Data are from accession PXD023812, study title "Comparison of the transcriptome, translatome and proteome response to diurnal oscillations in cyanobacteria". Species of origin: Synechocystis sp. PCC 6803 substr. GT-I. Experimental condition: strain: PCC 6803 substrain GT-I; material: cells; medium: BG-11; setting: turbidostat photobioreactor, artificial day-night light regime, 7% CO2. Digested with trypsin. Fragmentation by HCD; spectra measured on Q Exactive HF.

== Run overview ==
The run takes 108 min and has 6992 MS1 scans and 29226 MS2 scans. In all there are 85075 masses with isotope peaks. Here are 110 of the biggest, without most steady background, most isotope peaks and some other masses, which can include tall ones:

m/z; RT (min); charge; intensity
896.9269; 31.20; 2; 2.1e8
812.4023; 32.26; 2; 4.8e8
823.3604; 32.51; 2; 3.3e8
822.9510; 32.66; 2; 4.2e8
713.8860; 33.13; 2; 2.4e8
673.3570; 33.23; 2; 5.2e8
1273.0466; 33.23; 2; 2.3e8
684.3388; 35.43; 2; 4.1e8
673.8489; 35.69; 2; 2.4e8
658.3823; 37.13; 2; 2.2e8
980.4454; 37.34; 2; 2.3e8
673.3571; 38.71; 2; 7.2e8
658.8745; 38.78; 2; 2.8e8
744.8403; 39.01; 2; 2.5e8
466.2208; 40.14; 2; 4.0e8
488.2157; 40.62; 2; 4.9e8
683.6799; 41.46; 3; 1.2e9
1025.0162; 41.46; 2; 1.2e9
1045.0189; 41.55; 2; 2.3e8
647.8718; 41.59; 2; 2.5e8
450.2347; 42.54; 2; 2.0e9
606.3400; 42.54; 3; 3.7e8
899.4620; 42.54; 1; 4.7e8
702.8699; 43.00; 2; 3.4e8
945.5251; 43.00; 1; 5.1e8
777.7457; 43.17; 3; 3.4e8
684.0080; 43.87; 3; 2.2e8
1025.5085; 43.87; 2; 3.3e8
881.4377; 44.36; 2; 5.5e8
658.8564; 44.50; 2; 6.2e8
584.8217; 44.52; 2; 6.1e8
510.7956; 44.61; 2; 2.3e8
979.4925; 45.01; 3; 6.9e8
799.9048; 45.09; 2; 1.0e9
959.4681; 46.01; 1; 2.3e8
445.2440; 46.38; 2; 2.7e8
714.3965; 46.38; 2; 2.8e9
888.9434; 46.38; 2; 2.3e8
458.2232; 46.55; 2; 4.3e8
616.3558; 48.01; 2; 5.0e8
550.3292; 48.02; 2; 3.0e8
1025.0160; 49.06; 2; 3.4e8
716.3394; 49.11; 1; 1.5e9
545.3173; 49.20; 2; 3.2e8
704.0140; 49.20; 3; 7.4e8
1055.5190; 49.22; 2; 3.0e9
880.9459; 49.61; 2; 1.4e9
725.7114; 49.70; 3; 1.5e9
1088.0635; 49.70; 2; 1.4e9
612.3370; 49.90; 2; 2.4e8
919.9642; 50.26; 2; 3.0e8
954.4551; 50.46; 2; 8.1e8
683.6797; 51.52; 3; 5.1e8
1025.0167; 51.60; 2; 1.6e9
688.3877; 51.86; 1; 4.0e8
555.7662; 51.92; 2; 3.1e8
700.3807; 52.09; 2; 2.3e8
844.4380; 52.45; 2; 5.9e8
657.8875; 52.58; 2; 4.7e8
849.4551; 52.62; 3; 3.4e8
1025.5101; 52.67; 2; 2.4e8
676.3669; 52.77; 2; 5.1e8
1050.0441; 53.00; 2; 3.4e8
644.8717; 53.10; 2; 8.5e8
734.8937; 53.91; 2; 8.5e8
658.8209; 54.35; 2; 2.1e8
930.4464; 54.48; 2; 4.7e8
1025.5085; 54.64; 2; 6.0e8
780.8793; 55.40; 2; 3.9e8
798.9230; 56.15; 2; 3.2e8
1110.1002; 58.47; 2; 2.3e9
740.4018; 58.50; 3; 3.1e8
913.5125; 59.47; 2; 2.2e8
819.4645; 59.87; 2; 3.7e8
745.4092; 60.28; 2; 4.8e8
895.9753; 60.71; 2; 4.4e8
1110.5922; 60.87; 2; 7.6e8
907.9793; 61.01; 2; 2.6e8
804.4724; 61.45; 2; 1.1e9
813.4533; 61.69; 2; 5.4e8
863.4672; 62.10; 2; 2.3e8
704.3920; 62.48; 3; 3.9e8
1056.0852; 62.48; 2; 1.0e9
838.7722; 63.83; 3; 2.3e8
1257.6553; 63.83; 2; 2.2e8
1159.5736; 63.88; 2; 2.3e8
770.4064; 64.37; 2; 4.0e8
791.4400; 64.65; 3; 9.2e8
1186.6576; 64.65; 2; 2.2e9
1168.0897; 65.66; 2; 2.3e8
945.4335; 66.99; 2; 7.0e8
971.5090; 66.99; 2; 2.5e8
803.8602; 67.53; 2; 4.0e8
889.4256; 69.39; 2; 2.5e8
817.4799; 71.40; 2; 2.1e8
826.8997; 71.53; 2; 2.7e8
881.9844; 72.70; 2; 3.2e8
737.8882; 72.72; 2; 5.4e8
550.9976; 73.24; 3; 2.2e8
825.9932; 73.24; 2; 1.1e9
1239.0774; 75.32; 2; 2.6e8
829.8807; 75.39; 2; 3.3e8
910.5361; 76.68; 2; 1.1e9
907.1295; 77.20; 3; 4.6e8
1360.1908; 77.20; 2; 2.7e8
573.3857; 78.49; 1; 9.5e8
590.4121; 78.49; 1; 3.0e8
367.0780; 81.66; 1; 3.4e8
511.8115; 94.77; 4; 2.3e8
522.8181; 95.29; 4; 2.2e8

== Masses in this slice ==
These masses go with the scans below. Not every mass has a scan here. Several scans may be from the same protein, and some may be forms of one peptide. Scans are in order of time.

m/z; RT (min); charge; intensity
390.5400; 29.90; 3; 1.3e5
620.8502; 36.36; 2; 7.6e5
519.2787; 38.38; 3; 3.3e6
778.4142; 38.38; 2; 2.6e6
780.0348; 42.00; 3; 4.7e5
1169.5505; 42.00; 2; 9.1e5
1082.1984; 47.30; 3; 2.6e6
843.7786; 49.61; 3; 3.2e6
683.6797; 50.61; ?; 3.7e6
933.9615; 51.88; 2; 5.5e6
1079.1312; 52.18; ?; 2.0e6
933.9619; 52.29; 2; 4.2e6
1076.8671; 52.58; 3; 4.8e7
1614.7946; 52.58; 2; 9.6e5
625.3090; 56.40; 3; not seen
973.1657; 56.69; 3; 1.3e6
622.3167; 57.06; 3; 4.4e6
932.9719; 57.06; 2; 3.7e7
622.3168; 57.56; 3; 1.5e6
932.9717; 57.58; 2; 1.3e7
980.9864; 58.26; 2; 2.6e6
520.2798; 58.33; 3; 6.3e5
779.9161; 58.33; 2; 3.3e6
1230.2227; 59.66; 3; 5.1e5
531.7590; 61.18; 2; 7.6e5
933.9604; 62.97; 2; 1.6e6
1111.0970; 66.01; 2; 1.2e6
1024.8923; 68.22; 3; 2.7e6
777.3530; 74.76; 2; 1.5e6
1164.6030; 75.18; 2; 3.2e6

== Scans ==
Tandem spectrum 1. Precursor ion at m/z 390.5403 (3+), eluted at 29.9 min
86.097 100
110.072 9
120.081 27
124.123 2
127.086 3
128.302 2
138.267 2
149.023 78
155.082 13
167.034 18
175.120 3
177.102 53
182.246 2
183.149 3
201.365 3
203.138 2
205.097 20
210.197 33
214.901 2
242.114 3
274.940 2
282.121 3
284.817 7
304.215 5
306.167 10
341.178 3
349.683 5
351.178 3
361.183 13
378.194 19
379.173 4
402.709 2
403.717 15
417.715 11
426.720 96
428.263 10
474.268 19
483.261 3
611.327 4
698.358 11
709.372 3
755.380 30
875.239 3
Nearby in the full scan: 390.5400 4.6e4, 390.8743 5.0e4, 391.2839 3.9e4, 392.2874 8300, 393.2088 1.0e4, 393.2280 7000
Suggested sequence: GFIPGSHIS(fo)AR
Estimated confidence: 0.90
Protein: Small ribosomal subunit protein bS1A (rps1A, P73530)
Peak assignments: y1 175.120, y3 361.183, y4 474.268, y5 611.327, y5^2 306.167, y6 698.358, y6^2 349.683, y7 755.380, y7^2 378.194, y8^2 426.720, y8^3 284.817, y9^2 483.261, b2 205.097, y8-H2O^2 417.715, a2 177.102, PG-CO internal 127.086, PG internal 155.082, PGS internal 242.114, GSH internal 282.121, PGSH internal 379.173, immonium L/I 86.097, immonium H 110.072, immonium F 120.081

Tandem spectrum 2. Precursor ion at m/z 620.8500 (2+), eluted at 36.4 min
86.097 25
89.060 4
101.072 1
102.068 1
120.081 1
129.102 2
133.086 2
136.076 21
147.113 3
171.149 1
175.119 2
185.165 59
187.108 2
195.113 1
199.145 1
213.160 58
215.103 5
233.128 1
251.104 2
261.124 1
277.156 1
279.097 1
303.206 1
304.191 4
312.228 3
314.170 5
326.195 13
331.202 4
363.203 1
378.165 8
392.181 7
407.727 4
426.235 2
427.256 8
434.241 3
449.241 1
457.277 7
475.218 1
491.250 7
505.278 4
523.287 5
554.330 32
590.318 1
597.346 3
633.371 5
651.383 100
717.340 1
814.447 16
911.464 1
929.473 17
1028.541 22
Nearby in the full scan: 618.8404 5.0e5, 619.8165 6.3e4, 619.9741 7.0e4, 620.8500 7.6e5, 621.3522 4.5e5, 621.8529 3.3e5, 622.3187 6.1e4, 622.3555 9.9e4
Suggested sequence: LVVDYPPPAAAK
Estimated confidence: 0.99
Protein: MorR protein (morR, P72730)
Peak assignments: y1 147.113, y5 457.277, y6 554.330, y7 651.383, y7^2 326.195, y8 814.447, y8^2 407.727, y9 929.473, y10 1028.541, b2 213.160, b3 312.228, b4 427.256, b5 590.318, y1-H2O 129.102, y9-H2O 911.464, a2 185.165, VV-CO internal 171.149, VD-CO internal 187.108, PP internal 195.113, VV internal 199.145, VD internal 215.103, YP-CO internal 233.128, DY-CO internal 251.104, YP internal 261.124, DY internal 279.097, VVD internal 314.170, PPPA internal 363.203, VDY internal 378.165, PPPAA internal 434.241, VDYP internal 475.218, PPPAAA internal 505.278, immonium L/I 86.097, immonium Y 136.076

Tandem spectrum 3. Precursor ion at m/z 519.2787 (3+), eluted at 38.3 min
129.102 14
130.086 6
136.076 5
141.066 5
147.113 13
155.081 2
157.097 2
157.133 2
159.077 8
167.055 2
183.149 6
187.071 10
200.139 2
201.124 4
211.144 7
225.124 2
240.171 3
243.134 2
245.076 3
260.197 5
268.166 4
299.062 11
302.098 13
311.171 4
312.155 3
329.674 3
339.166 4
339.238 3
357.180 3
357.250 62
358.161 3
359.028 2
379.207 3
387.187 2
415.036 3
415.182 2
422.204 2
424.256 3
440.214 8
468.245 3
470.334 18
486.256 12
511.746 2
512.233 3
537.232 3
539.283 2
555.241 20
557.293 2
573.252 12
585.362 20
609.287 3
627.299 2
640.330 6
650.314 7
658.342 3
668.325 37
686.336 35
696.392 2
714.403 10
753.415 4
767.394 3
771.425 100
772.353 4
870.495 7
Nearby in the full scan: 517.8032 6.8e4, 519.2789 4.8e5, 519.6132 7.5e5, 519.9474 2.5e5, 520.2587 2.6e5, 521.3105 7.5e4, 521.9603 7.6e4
Suggested sequence: EAKEDLVGEDLPLK
Estimated confidence: 0.99
Protein: Small ribosomal subunit protein bS1A (rps1A, P73530)
Peak assignments: y1 147.113, y2 260.197, y3 357.250, y4 470.334, y5 585.362, y6 714.403, y7 771.425, y8 870.495, b5 573.252, b6 686.336, y1-H2O 129.102, y1-NH3 130.086, y3-H2O 339.238, y6-H2O 696.392, y7-H2O 753.415, b3-H2O 311.171, b3-NH3 312.155, b4-H2O 440.214, b5-H2O 555.241, b6-H2O 668.325, b7-H2O 767.394, a6 658.342, VG internal 157.097, GE-CO internal 159.077, LP-CO internal 183.149, GE internal 187.071, AK internal 200.139, LP internal 211.144, ED internal 245.076, GED internal 302.098, EDL internal 358.161, GEDL internal 415.182, KEDL internal 486.256

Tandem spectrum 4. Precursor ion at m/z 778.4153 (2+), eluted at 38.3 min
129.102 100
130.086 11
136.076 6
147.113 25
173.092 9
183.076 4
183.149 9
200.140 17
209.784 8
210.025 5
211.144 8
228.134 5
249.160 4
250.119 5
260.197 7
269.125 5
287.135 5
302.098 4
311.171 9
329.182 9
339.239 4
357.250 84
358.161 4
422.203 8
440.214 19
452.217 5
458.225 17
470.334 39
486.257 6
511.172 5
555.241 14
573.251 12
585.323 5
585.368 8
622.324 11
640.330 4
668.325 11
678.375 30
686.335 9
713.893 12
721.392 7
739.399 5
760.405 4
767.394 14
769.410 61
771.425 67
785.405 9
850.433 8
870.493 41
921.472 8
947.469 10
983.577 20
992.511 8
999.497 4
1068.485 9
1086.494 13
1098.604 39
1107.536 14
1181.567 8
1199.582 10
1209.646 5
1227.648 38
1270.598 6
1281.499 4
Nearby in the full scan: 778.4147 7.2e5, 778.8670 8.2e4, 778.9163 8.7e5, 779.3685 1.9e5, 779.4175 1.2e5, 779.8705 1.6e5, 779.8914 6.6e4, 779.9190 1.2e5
The same neutral mass as scan 3, in a different charge state and at about the same time. The peaks in common include that scan's b5, b6, y1, y2, y3, y4, y7 and y8.
Suggested sequence: EAKEDLVGEDLPLK
Estimated confidence: 0.99
Protein: Small ribosomal subunit protein bS1A (rps1A, P73530)
Peak assignments: y1 147.113, y2 260.197, y3 357.250, y4 470.334, y7 771.425, y8 870.493, y9 983.577, y10 1098.604, y11 1227.648, y12^2 678.375, y13^2 713.893, b3 329.182, b4 458.225, b5 573.251, b6 686.335, b7 785.405, b10 1086.494, b11 1199.582, y1-H2O 129.102, y1-NH3 130.086, y3-H2O 339.239, y11-H2O 1209.646, b2-H2O 183.076, b3-H2O 311.171, b4-H2O 440.214, b5-H2O 555.241, b6-H2O 668.325, b7-H2O 767.394, b10-H2O 1068.485, b11-H2O 1181.567, a2 173.092, p-H2O^2 769.410, LP-CO internal 183.149, AK internal 200.140, LP internal 211.144, GED internal 302.098, EDL internal 358.161, KEDL internal 486.257

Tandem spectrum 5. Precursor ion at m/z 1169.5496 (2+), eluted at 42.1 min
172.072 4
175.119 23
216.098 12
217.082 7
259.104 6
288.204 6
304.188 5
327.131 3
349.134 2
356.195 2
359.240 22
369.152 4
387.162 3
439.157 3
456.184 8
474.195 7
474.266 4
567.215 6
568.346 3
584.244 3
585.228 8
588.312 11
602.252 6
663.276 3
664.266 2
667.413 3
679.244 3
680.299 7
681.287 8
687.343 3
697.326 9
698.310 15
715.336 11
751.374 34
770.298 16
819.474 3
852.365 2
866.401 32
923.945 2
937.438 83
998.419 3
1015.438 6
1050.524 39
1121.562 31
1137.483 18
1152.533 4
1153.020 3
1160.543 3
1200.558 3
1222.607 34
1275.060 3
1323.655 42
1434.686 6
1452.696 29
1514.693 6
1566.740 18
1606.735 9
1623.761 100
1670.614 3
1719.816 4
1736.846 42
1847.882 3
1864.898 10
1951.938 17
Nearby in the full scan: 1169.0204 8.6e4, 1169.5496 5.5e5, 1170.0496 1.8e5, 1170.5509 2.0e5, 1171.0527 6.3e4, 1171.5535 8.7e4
Suggested sequence: GNSQSQLGNETTAIADYNDAIR
Estimated confidence: 0.99
Protein: Mitochondrial outer membrane 72K protein (mom72, P72802)
Peak assignments: y1 175.119, y2 288.204, y3 359.240, y4 474.266, y5 588.312, y6 751.374, y7 866.401, y8 937.438, y9 1050.524, y10 1121.562, y11 1222.607, y12 1323.655, y13 1452.696, y14 1566.740, y15 1623.761, y16 1736.846, y17 1864.898, y18 1951.938, b2 172.072, b3 259.104, b4 387.162, b5 474.195, b6 602.252, b7 715.336, b10 1015.438, y13-H2O 1434.686, y15-NH3 1606.735, y16-NH3 1719.816, y17-NH3 1847.882, y17-H2O^2 923.945, b4-H2O 369.152, b5-H2O 456.184, b6-H2O 584.244, b6-NH3 585.228, b7-H2O 697.326, b7-NH3 698.310, b10-NH3 998.419, a7 687.343, p-H2O^2 1160.543, SQ internal 216.098

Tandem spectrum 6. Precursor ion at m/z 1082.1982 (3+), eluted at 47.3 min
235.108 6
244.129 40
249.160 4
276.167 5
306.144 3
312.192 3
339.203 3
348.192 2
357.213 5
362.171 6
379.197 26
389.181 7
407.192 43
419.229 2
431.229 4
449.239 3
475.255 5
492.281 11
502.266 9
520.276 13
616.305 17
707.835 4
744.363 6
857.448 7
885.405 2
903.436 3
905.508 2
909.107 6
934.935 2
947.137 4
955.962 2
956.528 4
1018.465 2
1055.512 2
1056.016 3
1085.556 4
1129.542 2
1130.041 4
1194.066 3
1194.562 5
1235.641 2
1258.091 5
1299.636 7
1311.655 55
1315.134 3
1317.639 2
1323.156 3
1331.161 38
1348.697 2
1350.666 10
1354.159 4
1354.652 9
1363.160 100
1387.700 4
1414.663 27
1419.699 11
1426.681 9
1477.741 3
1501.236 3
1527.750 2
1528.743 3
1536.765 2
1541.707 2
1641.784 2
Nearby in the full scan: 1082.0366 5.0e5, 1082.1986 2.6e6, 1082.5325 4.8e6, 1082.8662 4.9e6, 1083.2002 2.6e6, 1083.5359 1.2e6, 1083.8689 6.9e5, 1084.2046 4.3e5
Suggested sequence: TAAYIPIQEM(ox)SINRVDDPEEVLQPNETR
Estimated confidence: 0.99
Protein: Small ribosomal subunit protein bS1A (rps1A, P73530)
Peak assignments: y2 276.167, y5 616.305, y6 744.363, y7 857.448, y9 1085.556, y11 1311.655, y12 1426.681, y13 1541.707, y16^2 955.962, y18^2 1056.016, y19^2 1129.542, y20^2 1194.066, y21^2 1258.091, y23^2 1363.160, y24^2 1419.699, y25^2 1501.236, b3 244.129, b4 407.192, b5 520.276, b21^2 1194.562, b23^2 1315.134, y23-CH4SO^2 1331.161, y23-H2O^2 1354.159, y24-CH4SO^2 1387.700, y26-H2O^2 1527.750, b4-H2O 389.181, b5-H2O 502.266, b12-NH3 1317.639, a4 379.197, a5 492.281, AY internal 235.108, AAY internal 306.144, PIQ internal 339.203, AYI internal 348.192, AAYI internal 419.229, y19^2+i 1130.041, y23-H2O^2+i 1354.652

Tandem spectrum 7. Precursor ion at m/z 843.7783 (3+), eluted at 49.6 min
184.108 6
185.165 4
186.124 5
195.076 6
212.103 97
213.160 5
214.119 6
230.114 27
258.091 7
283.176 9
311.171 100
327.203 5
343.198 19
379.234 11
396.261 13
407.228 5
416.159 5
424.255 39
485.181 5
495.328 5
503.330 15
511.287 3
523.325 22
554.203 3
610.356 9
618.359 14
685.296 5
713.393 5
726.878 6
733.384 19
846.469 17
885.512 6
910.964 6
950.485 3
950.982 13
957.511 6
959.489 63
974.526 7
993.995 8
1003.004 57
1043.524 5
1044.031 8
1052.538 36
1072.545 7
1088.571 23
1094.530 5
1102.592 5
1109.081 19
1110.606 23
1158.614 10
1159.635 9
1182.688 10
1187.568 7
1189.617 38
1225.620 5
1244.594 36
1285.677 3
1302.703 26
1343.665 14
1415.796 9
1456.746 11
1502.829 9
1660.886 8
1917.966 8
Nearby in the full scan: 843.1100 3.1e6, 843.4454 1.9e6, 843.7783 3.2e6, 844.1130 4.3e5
Suggested sequence: PNVIVSPC(cam)GTSLLTNQIDDSLRK picked at isotope +2
Estimated confidence: 0.99
Protein: CRISPR system ring nuclease SSO1393-like domain-containing protein (sll7062, Q6ZED6)
Peak assignments: y4 503.330, y5 618.359, y6 733.384, y7 846.469, y8 974.526, y9 1088.571, y10 1189.617, y11 1302.703, y12 1415.796, y13 1502.829, y15 1660.886, y16^2 910.964, y17 1917.966, y17^2 959.489, y18^2 1003.004, y19^2 1052.538, y20^2 1109.081, y21^2 1158.614, b2 212.103, b3 311.171, b4 424.255, b5 523.325, b6 610.356, b12 1225.620, y11-NH3 1285.677, y17-H2O^2 950.485, y17-NH3^2 950.982, y18-H2O^2 993.995, y19-NH3^2 1044.031, b2-NH3 195.076, b4-NH3 407.228, b11-H2O 1094.530, a2 184.108, a3 283.176, a4 396.261, a5 495.328, VI-CO internal 185.165, NV-CO internal 186.124, VI internal 213.160, NV internal 214.119, PC(cam) internal 258.091, NVI internal 327.203, PC(cam)GT internal 416.159

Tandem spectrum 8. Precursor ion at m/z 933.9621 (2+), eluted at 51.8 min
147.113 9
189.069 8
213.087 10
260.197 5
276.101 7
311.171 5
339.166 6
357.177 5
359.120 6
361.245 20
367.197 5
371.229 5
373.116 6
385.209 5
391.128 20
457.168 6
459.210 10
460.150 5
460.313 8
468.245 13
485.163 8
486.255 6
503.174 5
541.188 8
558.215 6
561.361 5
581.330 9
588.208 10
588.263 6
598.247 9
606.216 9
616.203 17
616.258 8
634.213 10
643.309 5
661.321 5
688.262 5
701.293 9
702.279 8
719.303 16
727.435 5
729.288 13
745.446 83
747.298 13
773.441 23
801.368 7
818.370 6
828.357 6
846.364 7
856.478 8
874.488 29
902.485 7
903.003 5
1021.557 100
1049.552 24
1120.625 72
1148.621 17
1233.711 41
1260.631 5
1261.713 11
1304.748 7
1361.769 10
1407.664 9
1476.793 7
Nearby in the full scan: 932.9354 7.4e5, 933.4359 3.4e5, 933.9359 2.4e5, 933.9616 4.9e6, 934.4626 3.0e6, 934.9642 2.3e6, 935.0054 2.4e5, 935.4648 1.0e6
Suggested sequence: MGSDS(fo)GALVFEPSTVTIK
Estimated confidence: 0.90
Protein: Plastocyanin (petE, P21697)
Peak assignments: y1 147.113, y2 260.197, y3 361.245, y4 460.313, y5 561.361, y7 745.446, y8 874.488, y9 1021.557, y10 1120.625, y11 1233.711, y12 1304.748, y13 1361.769, y14 1476.793, b2 189.069, b3 276.101, b4 391.128, b7 634.213, b8 747.298, b9 846.364, y7-H2O 727.435, y8-H2O 856.478, b4-H2O 373.116, b7-H2O 616.203, b8-H2O 729.288, b9-H2O 828.357, a7 606.216, a8 719.303, a9 818.370, S(fo)GAL internal 357.177, DS(fo)GA internal 359.120, PSTV internal 385.209, PSTVT internal 486.255

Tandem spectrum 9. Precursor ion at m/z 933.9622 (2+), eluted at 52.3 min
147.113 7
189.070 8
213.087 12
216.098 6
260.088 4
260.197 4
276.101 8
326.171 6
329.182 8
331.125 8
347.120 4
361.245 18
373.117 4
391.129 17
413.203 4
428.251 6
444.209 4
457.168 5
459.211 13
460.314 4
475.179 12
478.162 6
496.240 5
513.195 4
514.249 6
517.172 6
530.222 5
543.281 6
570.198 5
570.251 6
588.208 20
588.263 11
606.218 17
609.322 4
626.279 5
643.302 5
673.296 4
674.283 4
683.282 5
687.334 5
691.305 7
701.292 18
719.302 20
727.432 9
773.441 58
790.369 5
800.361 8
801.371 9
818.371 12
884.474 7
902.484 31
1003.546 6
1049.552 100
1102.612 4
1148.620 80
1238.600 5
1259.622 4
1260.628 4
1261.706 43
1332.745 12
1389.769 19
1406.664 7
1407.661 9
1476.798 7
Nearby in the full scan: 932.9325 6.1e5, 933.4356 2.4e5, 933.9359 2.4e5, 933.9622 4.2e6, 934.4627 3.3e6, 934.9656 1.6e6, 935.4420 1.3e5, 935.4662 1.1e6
Same precursor as scan 8. A modification may sit on another residue here, which would move the fragments between the two sites. The peaks in common include scan 8's b2, b3, b4, y1, y2, y3, y4 and y14.
Suggested sequence: MGSDSGALVFEPS(fo)TVTIK
Estimated confidence: 0.55
Close rivals: MGSDSGALVFEPST(fo)VTIK - 0.35
Protein: Plastocyanin (petE, P21697)
Peak assignments for the leading candidate: y1 147.113, y2 260.197, y3 361.245, y4 460.314, y7 773.441, y8 902.484, y9 1049.552, y10 1148.620, y11 1261.706, y12 1332.745, y13 1389.769, y14 1476.798, b2 189.070, b3 276.101, b4 391.129, b5 478.162, b7 606.218, b8 719.302, b9 818.371, y8-H2O 884.474, b4-H2O 373.117, b6-H2O 517.172, b7-H2O 588.208, b8-H2O 701.292, b9-H2O 800.361, a8 691.305, PS(fo) internal 213.087, SGA internal 216.098, GSD internal 260.088, SGAL internal 329.182, DSGA internal 331.125, GSDS internal 347.120, PS(fo)TV internal 413.203, PS(fo)TVT internal 514.249

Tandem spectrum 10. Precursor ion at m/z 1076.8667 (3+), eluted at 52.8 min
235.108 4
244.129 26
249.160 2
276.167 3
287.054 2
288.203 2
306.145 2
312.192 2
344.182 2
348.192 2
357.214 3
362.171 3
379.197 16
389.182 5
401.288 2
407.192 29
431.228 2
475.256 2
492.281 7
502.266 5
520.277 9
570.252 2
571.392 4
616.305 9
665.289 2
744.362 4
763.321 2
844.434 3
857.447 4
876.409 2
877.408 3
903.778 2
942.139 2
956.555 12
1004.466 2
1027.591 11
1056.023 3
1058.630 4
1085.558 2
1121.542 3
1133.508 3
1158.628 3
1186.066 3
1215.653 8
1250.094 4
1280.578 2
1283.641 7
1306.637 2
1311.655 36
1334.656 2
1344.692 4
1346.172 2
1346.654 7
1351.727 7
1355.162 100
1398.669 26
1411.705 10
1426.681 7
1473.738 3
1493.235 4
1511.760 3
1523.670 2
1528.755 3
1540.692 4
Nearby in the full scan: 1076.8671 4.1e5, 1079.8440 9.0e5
Relative to scan 6, this peptide measures about 15.99 Da lighter. The peaks in common include scan 6's y2, y5, y6, y7, y9, y11, y12 and y18^2. Moved by the same mass, divided by the ion's charge: that scan's y19^2 to 1121.542, y20^2 to 1186.066, y21^2 to 1250.094, y23^2 to 1355.162, y24^2 to 1411.705.
Suggested sequence: TAAYIPIQEMSINRVDDPEEVLQPNETR
Estimated confidence: 0.99
Protein: Small ribosomal subunit protein bS1A (rps1A, P73530)
Peak assignments: y2 276.167, y5 616.305, y6 744.362, y7 857.447, y9 1085.558, y11 1311.655, y12 1426.681, y18^2 1056.023, y19^2 1121.542, y20^2 1186.066, y21^2 1250.094, y22^2 1306.637, y23^2 1355.162, y24^2 1411.705, y25^2 1493.235, y26^2 1528.755, b3 244.129, b4 407.192, b5 520.277, b4-H2O 389.182, b5-H2O 502.266, a4 379.197, a5 492.281, AY internal 235.108, AAY internal 306.145, AYI internal 348.192

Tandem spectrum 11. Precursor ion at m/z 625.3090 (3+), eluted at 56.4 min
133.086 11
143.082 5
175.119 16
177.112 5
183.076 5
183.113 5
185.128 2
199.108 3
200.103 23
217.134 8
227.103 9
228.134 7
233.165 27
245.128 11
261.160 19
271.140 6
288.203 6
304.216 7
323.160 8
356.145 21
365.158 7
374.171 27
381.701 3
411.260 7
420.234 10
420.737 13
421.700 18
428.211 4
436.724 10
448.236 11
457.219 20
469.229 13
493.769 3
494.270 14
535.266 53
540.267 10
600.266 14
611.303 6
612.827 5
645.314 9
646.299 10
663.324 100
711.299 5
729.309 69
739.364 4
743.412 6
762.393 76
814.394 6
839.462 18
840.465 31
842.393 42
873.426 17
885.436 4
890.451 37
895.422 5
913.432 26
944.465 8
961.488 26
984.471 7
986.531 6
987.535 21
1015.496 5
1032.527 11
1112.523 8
Suggested sequence: PFEPEELAAQVQSC(cam)LR
Estimated confidence: 0.99
Protein: NarL subfamily (slr1909, P73104)
Peak assignments: y1 175.119, y2 288.203, y3 448.236, y4 535.266, y5 663.324, y6 762.393, y6^2 381.701, y7 890.451, y8 961.488, y9 1032.527, b2 245.128, b3 374.171, b5 600.266, b6 729.309, b7 842.393, b8 913.432, b9 984.471, b10 1112.523, y5-H2O 645.314, y5-NH3 646.299, y5-H2O^2 323.160, y7-NH3 873.426, y7-H2O^2 436.724, y8-NH3 944.465, y9-NH3 1015.496, b6-H2O 711.299, b8-H2O 895.422, a2 217.134, a7 814.394, a8 885.436, AA internal 143.082, LA internal 185.128, EP-CO internal 199.108, AQ internal 200.103, EP internal 227.103, QV internal 228.134, AAQ internal 271.140, EPE internal 356.145, PEEL internal 469.229, PEELA internal 540.267, PEELAA internal 611.303

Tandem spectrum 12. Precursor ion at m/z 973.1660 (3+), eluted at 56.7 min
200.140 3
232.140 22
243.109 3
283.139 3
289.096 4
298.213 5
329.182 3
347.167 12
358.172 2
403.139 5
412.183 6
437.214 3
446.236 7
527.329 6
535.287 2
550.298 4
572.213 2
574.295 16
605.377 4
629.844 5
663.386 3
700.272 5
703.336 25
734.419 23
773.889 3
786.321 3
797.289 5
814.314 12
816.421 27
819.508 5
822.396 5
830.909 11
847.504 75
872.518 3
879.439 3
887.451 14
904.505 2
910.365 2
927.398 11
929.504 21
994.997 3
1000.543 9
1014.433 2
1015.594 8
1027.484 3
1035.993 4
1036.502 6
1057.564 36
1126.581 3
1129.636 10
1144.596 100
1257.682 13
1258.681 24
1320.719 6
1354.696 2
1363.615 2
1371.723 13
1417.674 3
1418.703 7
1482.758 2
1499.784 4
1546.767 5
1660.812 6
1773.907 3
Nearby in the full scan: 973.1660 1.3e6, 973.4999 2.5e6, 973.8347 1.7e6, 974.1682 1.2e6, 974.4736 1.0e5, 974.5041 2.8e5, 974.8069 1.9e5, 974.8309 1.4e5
Suggested sequence: LAILGHEIPANEC(cam)QNISGALLEQVDGR
Estimated confidence: 0.99
Protein: CRISPR system ring nuclease SSO1393-like domain-containing protein (sll7062, Q6ZED6)
Peak assignments: y2 232.140, y3 347.167, y4 446.236, y5 574.295, y6 703.336, y7 816.421, y8 929.504, y9 1000.543, y10 1057.564, y11 1144.596, y12 1257.682, y13 1371.723, y14 1499.784, y19^2 1035.993, b3 298.213, b6 605.377, b7 734.419, b8 847.504, b10 1015.594, b11 1129.636, b12 1258.681, b12^2 629.844, b13 1418.703, b14 1546.767, b14^2 773.889, b15 1660.812, b15^2 830.909, b16 1773.907, b16^2 887.451, b19^2 994.997, y11-H2O 1126.581, y13-NH3 1354.696, y14-NH3 1482.758, y19-NH3^2 1027.484, b15-NH3^2 822.396, a8 819.508, QN internal 243.109, PAN internal 283.139, C(cam)Q internal 289.096, ISGA internal 329.182, C(cam)QN internal 403.139, PANE internal 412.183, LGHE internal 437.214, PANEC(cam) internal 572.213, PANEC(cam)Q internal 700.272, y19^2+i 1036.502

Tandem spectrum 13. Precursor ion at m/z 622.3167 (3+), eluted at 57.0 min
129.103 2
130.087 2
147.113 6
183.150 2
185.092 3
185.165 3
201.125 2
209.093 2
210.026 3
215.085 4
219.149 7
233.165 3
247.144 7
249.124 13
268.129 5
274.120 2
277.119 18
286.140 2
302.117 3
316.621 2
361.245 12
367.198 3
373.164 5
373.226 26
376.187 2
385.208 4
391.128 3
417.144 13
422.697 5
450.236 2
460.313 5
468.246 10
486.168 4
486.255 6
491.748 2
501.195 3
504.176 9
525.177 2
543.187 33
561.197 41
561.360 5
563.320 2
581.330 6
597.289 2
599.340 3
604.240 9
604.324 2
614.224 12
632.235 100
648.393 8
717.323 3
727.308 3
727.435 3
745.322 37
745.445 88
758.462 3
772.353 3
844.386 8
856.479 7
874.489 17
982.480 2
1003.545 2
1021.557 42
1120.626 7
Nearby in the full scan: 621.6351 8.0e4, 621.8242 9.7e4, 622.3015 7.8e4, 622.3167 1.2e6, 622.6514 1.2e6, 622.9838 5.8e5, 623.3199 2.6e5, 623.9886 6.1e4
Compared with scan 8, this peptide measures about 1.98 Da lighter. Shared peaks include scan 8's y1, y3, y4, y5, y7, y8, y9 and y10. Shifted by that mass: scan 8's b7 to 632.235, b8 to 745.322, b9 to 844.386.
Suggested sequence: (+26)-MGSDSGALVFEPSTVTIK
Estimated confidence: 0.85
Protein: Plastocyanin (petE, P21697)
Peak assignments: y1 147.113, y3 361.245, y4 460.313, y5 561.360, y6 648.393, y7 745.445, y7^2 373.226, y8 874.489, y9 1021.557, y10 1120.626, b2 215.085, b3 302.117, b4 417.144, b5 504.176, b6 561.197, b7 632.235, b8 745.322, b9 844.386, y1-H2O 129.103, y1-NH3 130.087, y7-H2O 727.435, y8-H2O 856.479, y9-H2O 1003.545, b5-H2O 486.168, b6-H2O 543.187, b7-H2O 614.224, b8-H2O 727.308, a3 274.120, a7 604.240, a8 717.323, PS internal 185.092, TV internal 201.125, VF-CO internal 219.149, VF internal 247.144, FE-CO internal 249.124, PST-H2O internal 268.129, FE internal 277.119, PST internal 286.140, VFE internal 376.187, PSTV internal 385.208, PSTVT internal 486.255, PSTVTI internal 599.340

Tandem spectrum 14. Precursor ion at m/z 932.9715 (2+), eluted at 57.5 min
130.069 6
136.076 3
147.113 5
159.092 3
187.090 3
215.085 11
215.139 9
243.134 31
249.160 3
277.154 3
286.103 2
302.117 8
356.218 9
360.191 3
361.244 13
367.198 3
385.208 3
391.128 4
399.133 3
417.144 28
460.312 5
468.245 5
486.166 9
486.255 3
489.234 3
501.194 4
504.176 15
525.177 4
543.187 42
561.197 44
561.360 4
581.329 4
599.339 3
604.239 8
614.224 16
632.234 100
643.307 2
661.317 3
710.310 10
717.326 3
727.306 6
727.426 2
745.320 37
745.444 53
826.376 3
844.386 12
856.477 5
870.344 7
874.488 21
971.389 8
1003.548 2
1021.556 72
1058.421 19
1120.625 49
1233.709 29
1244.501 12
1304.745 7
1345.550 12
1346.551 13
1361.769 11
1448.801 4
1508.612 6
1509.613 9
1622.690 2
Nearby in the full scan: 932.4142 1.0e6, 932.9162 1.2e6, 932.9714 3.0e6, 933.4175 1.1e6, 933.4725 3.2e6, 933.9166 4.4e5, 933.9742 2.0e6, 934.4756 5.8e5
The same neutral mass as scan 13, in a different charge state. Recurring here: scan 13's y1, y3, y4, y5, y7, y8, y9 and y10.
Suggested sequence: (+26)-MGSDSGALVFEPSTVTIK
Estimated confidence: 0.85
Protein: Plastocyanin (petE, P21697)
Peak assignments: y1 147.113, y3 361.244, y4 460.312, y5 561.360, y7 745.444, y8 874.488, y9 1021.556, y10 1120.625, y11 1233.709, y12 1304.745, y13 1361.769, y14 1448.801, b2 215.085, b3 302.117, b4 417.144, b5 504.176, b6 561.197, b7 632.234, b8 745.320, b9 844.386, y8-H2O 856.477, y9-H2O 1003.548, b4-H2O 399.133, b5-H2O 486.166, b6-H2O 543.187, b7-H2O 614.224, b8-H2O 727.306, b9-H2O 826.376, a1 130.069, a2 187.090, a7 604.239, a8 717.326, TI internal 215.139, PSTV internal 385.208, PSTVT internal 486.255, PSTVTI internal 599.339

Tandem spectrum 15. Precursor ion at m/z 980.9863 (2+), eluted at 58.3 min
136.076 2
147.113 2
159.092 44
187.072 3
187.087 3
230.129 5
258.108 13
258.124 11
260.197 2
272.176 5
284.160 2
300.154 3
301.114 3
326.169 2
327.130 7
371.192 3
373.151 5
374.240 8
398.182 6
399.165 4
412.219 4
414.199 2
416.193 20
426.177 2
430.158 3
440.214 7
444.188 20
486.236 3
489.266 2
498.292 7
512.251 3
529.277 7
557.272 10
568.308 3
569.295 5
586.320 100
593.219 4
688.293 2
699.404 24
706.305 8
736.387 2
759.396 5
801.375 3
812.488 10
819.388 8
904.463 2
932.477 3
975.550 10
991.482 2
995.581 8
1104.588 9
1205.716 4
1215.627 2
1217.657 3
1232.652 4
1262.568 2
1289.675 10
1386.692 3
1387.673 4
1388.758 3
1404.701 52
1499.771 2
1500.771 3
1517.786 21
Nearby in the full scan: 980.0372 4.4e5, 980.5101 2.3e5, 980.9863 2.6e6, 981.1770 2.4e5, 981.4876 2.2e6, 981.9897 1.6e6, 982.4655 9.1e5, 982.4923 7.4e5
Suggested sequence: ADAWLN(deam)GQEYLLPDNLK
Estimated confidence: 0.99
Protein: MorR protein (morR, P72730)
Peak assignments: y1 147.113, y2 260.197, y3 374.240, y4 489.266, y5 586.320, y6 699.404, y7 812.488, y8 975.550, y9 1104.588, y10 1232.652, y11 1289.675, y12 1404.701, y13 1517.786, y13^2 759.396, b2 187.072, b3 258.108, b4 444.188, b5 557.272, b11 1262.568, y5-H2O 568.308, y5-NH3 569.295, y10-NH3 1215.627, y12-H2O 1386.692, y12-NH3 1387.673, y13-H2O 1499.771, y13-NH3 1500.771, b4-H2O 426.177, a4 416.193, a5 529.277, AW-CO internal 230.129, AW internal 258.124, N(deam)GQ internal 301.114, LPD internal 326.169, PDN internal 327.130, DAW internal 373.151, LN(deam)GQ internal 414.199, N(deam)GQE internal 430.158, LPDN internal 440.214, DAWL internal 486.236, immonium Y 136.076, immonium W 159.092

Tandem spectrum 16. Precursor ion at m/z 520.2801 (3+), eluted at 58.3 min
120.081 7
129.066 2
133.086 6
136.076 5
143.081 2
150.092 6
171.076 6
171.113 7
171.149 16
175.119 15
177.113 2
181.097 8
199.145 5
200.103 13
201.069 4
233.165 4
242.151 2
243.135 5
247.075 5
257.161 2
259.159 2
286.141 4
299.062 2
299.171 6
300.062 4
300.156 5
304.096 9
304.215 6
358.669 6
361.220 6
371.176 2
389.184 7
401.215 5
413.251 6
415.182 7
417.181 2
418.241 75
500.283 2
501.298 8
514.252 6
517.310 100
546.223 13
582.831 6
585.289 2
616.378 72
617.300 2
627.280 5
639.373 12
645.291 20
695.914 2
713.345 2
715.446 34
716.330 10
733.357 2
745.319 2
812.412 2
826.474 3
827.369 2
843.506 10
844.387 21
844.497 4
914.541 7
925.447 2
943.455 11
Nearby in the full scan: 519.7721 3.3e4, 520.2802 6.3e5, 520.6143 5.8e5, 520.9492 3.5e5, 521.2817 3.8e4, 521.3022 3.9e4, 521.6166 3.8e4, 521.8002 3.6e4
Suggested sequence: MN(deam)GLEVAQVVVGSVR
Estimated confidence: 0.95
Protein: Small ribosomal subunit protein bS1A (rps1A, P73530)
Peak assignments: y1 175.119, y3 361.220, y4 418.241, y5 517.310, y5^2 259.159, y6 616.378, y7 715.446, y8 843.506, y9 914.541, b2 247.075, b3 304.096, b4 417.181, b5 546.223, b6 645.291, b7 716.330, b8 844.387, b9 943.455, y2-NH3 257.161, y4-NH3 401.215, y5-NH3 500.283, y8-NH3 826.474, y8-H2O^2 413.251, b6-H2O 627.280, b8-NH3 827.369, b9-H2O 925.447, a4 389.184, a6 617.300, GL internal 171.113, VV-CO internal 171.149, VV internal 199.145, AQ internal 200.103, LE internal 243.135, N(deam)GL internal 286.141, VAQ internal 299.171, GLE internal 300.156, N(deam)GLE internal 415.182

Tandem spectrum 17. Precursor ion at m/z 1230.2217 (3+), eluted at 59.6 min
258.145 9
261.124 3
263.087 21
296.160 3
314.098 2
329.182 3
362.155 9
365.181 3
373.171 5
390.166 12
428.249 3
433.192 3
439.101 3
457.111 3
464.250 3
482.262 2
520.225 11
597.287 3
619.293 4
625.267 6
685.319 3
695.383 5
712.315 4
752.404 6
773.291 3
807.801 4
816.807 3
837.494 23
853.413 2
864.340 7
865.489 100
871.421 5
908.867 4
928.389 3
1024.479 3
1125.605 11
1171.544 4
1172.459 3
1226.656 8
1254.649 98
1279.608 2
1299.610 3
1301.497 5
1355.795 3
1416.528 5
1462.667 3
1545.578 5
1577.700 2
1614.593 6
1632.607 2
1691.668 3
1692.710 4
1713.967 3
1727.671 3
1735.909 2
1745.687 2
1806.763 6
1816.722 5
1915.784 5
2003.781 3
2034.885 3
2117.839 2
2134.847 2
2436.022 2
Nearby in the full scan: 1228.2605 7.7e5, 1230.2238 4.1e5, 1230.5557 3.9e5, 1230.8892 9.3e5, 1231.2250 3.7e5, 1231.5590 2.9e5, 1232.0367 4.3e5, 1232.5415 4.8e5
Suggested sequence: (+26)-RLAEAQGIPYEPPTSVDDTDDEEDESLAVSAVDE
Estimated confidence: 0.35
Protein: Small ribosomal subunit protein bS1A (rps1A, P73530), if the peptide is right
Peak assignments: y2 263.087, y3 362.155, y4 433.192, y5 520.225, y6 619.293, b6 695.383, b7 752.404, b8 865.489, b10 1125.605, b11 1254.649, b16 1735.909, a8 837.494, a11 1226.656, AVS internal 258.145, PY internal 261.124, PPT internal 296.160, AVSA internal 329.182, SAVD internal 373.171, PYE internal 390.166, PPTSV internal 482.262, PPTSVD internal 597.287, PYEPPT internal 685.319

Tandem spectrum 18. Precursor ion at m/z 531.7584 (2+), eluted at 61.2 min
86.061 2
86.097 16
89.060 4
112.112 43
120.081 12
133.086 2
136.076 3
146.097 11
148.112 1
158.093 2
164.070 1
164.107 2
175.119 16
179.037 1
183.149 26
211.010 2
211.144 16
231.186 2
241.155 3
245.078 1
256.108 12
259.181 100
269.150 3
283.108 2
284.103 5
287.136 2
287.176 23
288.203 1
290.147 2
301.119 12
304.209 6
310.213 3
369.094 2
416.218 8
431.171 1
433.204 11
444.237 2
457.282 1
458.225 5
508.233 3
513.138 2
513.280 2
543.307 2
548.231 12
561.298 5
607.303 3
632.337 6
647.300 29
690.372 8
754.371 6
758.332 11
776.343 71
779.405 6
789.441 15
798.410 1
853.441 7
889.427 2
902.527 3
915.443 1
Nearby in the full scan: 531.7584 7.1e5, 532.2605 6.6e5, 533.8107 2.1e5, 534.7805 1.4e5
Suggested sequence: (+26)-FLEVDEER
Estimated confidence: 0.60
Protein: Small ribosomal subunit protein bS1A (rps1A, P73530), if the peptide is right
Peak assignments: y1 175.119, y3 433.204, y4 548.231, y5 647.300, y6 776.343, y7 889.427, b2 287.176, b3 416.218, y1-NH3 158.093, y2-NH3 287.136, y6-H2O 758.332, a1 146.097, a2 259.181, DE internal 245.078, immonium L/I 86.097, immonium F 120.081

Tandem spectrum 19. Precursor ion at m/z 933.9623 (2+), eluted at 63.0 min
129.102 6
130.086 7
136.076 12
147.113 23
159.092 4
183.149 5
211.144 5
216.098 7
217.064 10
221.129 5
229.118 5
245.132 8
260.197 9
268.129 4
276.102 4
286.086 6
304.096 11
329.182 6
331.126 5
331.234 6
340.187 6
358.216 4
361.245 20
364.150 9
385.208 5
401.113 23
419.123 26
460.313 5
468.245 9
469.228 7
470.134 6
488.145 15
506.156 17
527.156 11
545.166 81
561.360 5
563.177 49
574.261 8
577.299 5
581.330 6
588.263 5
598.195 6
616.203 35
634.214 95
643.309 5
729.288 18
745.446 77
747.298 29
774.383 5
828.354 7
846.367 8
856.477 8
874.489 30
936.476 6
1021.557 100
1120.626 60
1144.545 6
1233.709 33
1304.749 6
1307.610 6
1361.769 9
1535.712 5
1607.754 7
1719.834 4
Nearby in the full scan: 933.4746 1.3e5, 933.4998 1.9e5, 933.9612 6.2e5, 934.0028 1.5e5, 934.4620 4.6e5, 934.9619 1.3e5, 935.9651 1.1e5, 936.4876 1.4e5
Same precursor as scan 8, but 11 min later. A modification may sit on another residue here, which would move the fragments between the two sites. The peaks in common include that scan's y5, y7, y8, y9, y10, y11, y12 and y13.
Suggested sequence: (fo)-MGSDSGALVFEPSTVTIK
Estimated confidence: 0.65
Close rivals: MGS(fo)DSGALVFEPSTVTIK - 0.10
Protein: Plastocyanin (petE, P21697), if the peptide is right
Peak assignments for the leading candidate: y1 147.113, y2 260.197, y3 361.245, y4 460.313, y5 561.360, y7 745.446, y8 874.489, y9 1021.557, y10 1120.626, y11 1233.709, y12 1304.749, y13 1361.769, b2 217.064, b3 304.096, b4 419.123, b5 506.156, b6 563.177, b7 634.214, b8 747.298, b9 846.367, y1-H2O 129.102, y1-NH3 130.086, y8-H2O 856.477, b3-H2O 286.086, b4-H2O 401.113, b5-H2O 488.145, b6-H2O 545.166, b7-H2O 616.203, b8-H2O 729.288, b9-H2O 828.354, a3 276.102, SGA internal 216.098, SGAL internal 329.182, DSGA internal 331.126, PSTV internal 385.208

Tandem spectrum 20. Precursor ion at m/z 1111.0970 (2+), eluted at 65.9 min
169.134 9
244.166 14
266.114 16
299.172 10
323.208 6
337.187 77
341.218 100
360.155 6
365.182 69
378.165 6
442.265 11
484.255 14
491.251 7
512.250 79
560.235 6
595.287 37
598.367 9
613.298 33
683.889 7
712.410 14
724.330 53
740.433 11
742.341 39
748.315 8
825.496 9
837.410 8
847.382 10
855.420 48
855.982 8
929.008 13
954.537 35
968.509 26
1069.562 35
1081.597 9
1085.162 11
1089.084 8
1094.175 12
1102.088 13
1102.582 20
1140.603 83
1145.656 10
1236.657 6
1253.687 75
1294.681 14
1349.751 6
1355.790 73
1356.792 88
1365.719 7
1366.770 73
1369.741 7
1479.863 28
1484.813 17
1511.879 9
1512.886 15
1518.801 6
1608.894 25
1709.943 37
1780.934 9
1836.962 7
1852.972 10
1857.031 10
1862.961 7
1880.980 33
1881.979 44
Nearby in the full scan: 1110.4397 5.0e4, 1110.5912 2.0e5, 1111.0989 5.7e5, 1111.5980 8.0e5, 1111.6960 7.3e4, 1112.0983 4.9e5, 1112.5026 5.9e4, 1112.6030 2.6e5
Suggested sequence: (pyro)-QGPVFTEILLADEINRTPPK
Estimated confidence: 0.99
Protein: MorR protein (morR, P72730)
Peak assignments: y2 244.166, y3 341.218, y4 442.265, y5 598.367, y6 712.410, y7 825.496, y8 954.537, y9 1069.562, y10 1140.603, y11 1253.687, y12 1366.770, y12^2 683.889, y13 1479.863, y13^2 740.433, y14 1608.894, y15 1709.943, y16^2 929.008, b3 266.114, b4 365.182, b5 512.250, b6 613.298, b7 742.341, b8 855.420, b9 968.509, b10 1081.597, b17 1880.980, y3-H2O 323.208, y11-NH3 1236.657, y12-NH3 1349.751, b6-H2O 595.287, b7-H2O 724.330, b8-H2O 837.410, b17-H2O 1862.961, a4 337.187, a5 484.255, a17 1852.972, p-H2O^2 1102.088, p-NH3^2 1102.582, FTE-H2O internal 360.155, FTE internal 378.165, FTEI internal 491.251, b17+i 1881.979

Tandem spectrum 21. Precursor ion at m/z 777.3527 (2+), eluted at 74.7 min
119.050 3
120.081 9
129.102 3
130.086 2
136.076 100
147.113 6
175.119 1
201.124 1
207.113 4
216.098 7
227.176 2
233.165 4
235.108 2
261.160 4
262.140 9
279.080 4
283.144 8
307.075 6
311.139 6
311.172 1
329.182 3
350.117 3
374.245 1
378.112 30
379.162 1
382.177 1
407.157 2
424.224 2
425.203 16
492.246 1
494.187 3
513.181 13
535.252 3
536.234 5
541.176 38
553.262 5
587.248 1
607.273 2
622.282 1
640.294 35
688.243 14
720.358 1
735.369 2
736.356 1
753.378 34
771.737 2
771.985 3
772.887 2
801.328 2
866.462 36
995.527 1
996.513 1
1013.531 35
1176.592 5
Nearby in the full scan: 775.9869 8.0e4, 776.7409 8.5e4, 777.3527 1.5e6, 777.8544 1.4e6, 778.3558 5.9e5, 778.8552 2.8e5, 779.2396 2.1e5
Suggested sequence: C(pyrocam)YAYFLLSQYDK
Estimated confidence: 0.75
Protein: Mitochondrial outer membrane 72K protein (mom72, P72802), if the peptide is right
Peak assignments: y1 147.113, y2 262.140, y3 425.203, y4 553.262, y5 640.294, y6 753.378, y7 866.462, y8 1013.531, y9 1176.592, b2 307.075, b3 378.112, b4 541.176, b5 688.243, b6 801.328, y1-H2O 129.102, y1-NH3 130.086, y4-H2O 535.252, y4-NH3 536.234, y5-H2O 622.282, y6-H2O 735.369, y6-NH3 736.356, y8-H2O 995.527, y8-NH3 996.513, a2 279.080, a3 350.117, a4 513.181, LS internal 201.124, YA-CO internal 207.113, SQ internal 216.098, LL internal 227.176, FL-CO internal 233.165, YA internal 235.108, FL internal 261.160, YF-CO internal 283.144, YF internal 311.139, LSQ-H2O internal 311.172, LSQ internal 329.182, FLL internal 374.245, SQY internal 379.162, AYF internal 382.177, QYD internal 407.157, YFL internal 424.224, LSQY internal 492.246, SQYD internal 494.187, immonium F 120.081, immonium Y 136.076

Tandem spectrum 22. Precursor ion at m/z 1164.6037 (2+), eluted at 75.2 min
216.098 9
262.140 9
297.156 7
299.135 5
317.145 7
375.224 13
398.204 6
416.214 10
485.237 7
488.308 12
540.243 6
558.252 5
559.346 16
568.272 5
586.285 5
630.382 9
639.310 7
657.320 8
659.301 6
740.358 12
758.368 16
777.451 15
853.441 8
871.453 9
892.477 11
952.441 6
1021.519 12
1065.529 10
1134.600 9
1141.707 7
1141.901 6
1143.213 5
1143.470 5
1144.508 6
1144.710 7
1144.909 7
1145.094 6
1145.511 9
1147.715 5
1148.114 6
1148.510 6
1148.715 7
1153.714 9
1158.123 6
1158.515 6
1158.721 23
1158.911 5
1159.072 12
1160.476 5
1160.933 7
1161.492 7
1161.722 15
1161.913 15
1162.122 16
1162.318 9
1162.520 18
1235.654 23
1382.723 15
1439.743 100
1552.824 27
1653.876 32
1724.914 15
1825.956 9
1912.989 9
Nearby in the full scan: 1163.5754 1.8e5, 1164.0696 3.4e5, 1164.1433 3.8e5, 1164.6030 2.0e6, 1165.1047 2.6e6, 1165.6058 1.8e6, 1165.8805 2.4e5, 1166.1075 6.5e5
Suggested sequence: VSQTSTATIGFTLEDFAALLDK
Estimated confidence: 0.99
Protein: Small ribosomal subunit protein bS1A (rps1A, P73530)
Peak assignments: y2 262.140, y3 375.224, y4 488.308, y5 559.346, y6 630.382, y7 777.451, y8 892.477, y9 1021.519, y10 1134.600, y11 1235.654, y12 1382.723, y13 1439.743, y14 1552.824, y15 1653.876, y16 1724.914, y17 1825.956, y18 1912.989, b4 416.214, b3-H2O 297.156, b4-H2O 398.204, b5-H2O 485.237, b6-H2O 586.285, b7-H2O 657.320, b8-H2O 758.368, b9-H2O 871.453, SQ internal 216.098, SQT-H2O internal 299.135, SQT internal 317.145

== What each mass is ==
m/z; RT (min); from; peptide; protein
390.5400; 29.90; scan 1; GFIPGSHIS(fo)AR; rps1A
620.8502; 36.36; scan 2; LVVDYPPPAAAK; morR
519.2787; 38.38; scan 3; EAKEDLVGEDLPLK; rps1A
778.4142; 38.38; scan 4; EAKEDLVGEDLPLK; rps1A
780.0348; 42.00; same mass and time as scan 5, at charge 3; GNSQSQLGNETTAIADYNDAIR; mom72
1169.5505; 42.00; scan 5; GNSQSQLGNETTAIADYNDAIR; mom72
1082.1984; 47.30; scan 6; TAAYIPIQEM(ox)SINRVDDPEEVLQPNETR; rps1A
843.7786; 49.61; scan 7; PNVIVSPC(cam)GTSLLTNQIDDSLRK picked at isotope +2; CRISPR system ring nuclease SSO1393-like domain-containing protein (Q6ZED6)
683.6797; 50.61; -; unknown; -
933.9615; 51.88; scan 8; MGSDS(fo)GALVFEPSTVTIK; petE
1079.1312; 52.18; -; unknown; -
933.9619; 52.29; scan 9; MGSDSGALVFEPS(fo)TVTIK (site uncertain); petE
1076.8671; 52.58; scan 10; TAAYIPIQEMSINRVDDPEEVLQPNETR; rps1A
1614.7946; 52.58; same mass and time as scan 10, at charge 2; TAAYIPIQEMSINRVDDPEEVLQPNETR; rps1A
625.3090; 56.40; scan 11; PFEPEELAAQVQSC(cam)LR; NarL subfamily (P73104)
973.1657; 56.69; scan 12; LAILGHEIPANEC(cam)QNISGALLEQVDGR; CRISPR system ring nuclease SSO1393-like domain-containing protein (Q6ZED6)
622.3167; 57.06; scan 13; (+26)-MGSDSGALVFEPSTVTIK; petE
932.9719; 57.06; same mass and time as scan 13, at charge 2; (+26)-MGSDSGALVFEPSTVTIK; petE
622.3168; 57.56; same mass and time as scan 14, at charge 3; (+26)-MGSDSGALVFEPSTVTIK; petE
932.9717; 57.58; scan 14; (+26)-MGSDSGALVFEPSTVTIK; petE
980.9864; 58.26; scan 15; ADAWLN(deam)GQEYLLPDNLK; morR
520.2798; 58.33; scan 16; MN(deam)GLEVAQVVVGSVR; rps1A
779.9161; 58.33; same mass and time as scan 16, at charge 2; MN(deam)GLEVAQVVVGSVR; rps1A
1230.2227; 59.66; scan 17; (+26)-RLAEAQGIPYEPPTSVDDTDDEEDESLAVSAVDE (only a guess); rps1A, if the peptide is right
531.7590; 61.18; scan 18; (+26)-FLEVDEER (uncertain); rps1A, if the peptide is right
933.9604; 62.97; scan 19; (fo)-MGSDSGALVFEPSTVTIK (uncertain); petE, if the peptide is right
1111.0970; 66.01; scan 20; (pyro)-QGPVFTEILLADEINRTPPK; morR
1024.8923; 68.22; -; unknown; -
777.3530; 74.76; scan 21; C(pyrocam)YAYFLLSQYDK (uncertain); mom72, if the peptide is right
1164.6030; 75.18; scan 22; VSQTSTATIGFTLEDFAALLDK; rps1A

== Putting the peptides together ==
- Scans 1, 3, 4, 6, 10, 16 and 22: 5 peptides of Small ribosomal subunit protein bS1A (rps1A, P73530). These scans cover residues 2-23, 54-81, 142-166 and 190-204 of its 328 residues. Scans 17 and 18 may belong here too.
- Scans 2, 15 and 20: 3 peptides of MorR protein (morR, P72730). These scans cover residues 93-112, 168-179 and 259-275 of its 314 residues.
- Scans 7 and 12: 2 peptides of CRISPR system ring nuclease SSO1393-like domain-containing protein (sll7062, Q6ZED6). These scans cover residues 2-24 and 220-246 of its 371 residues.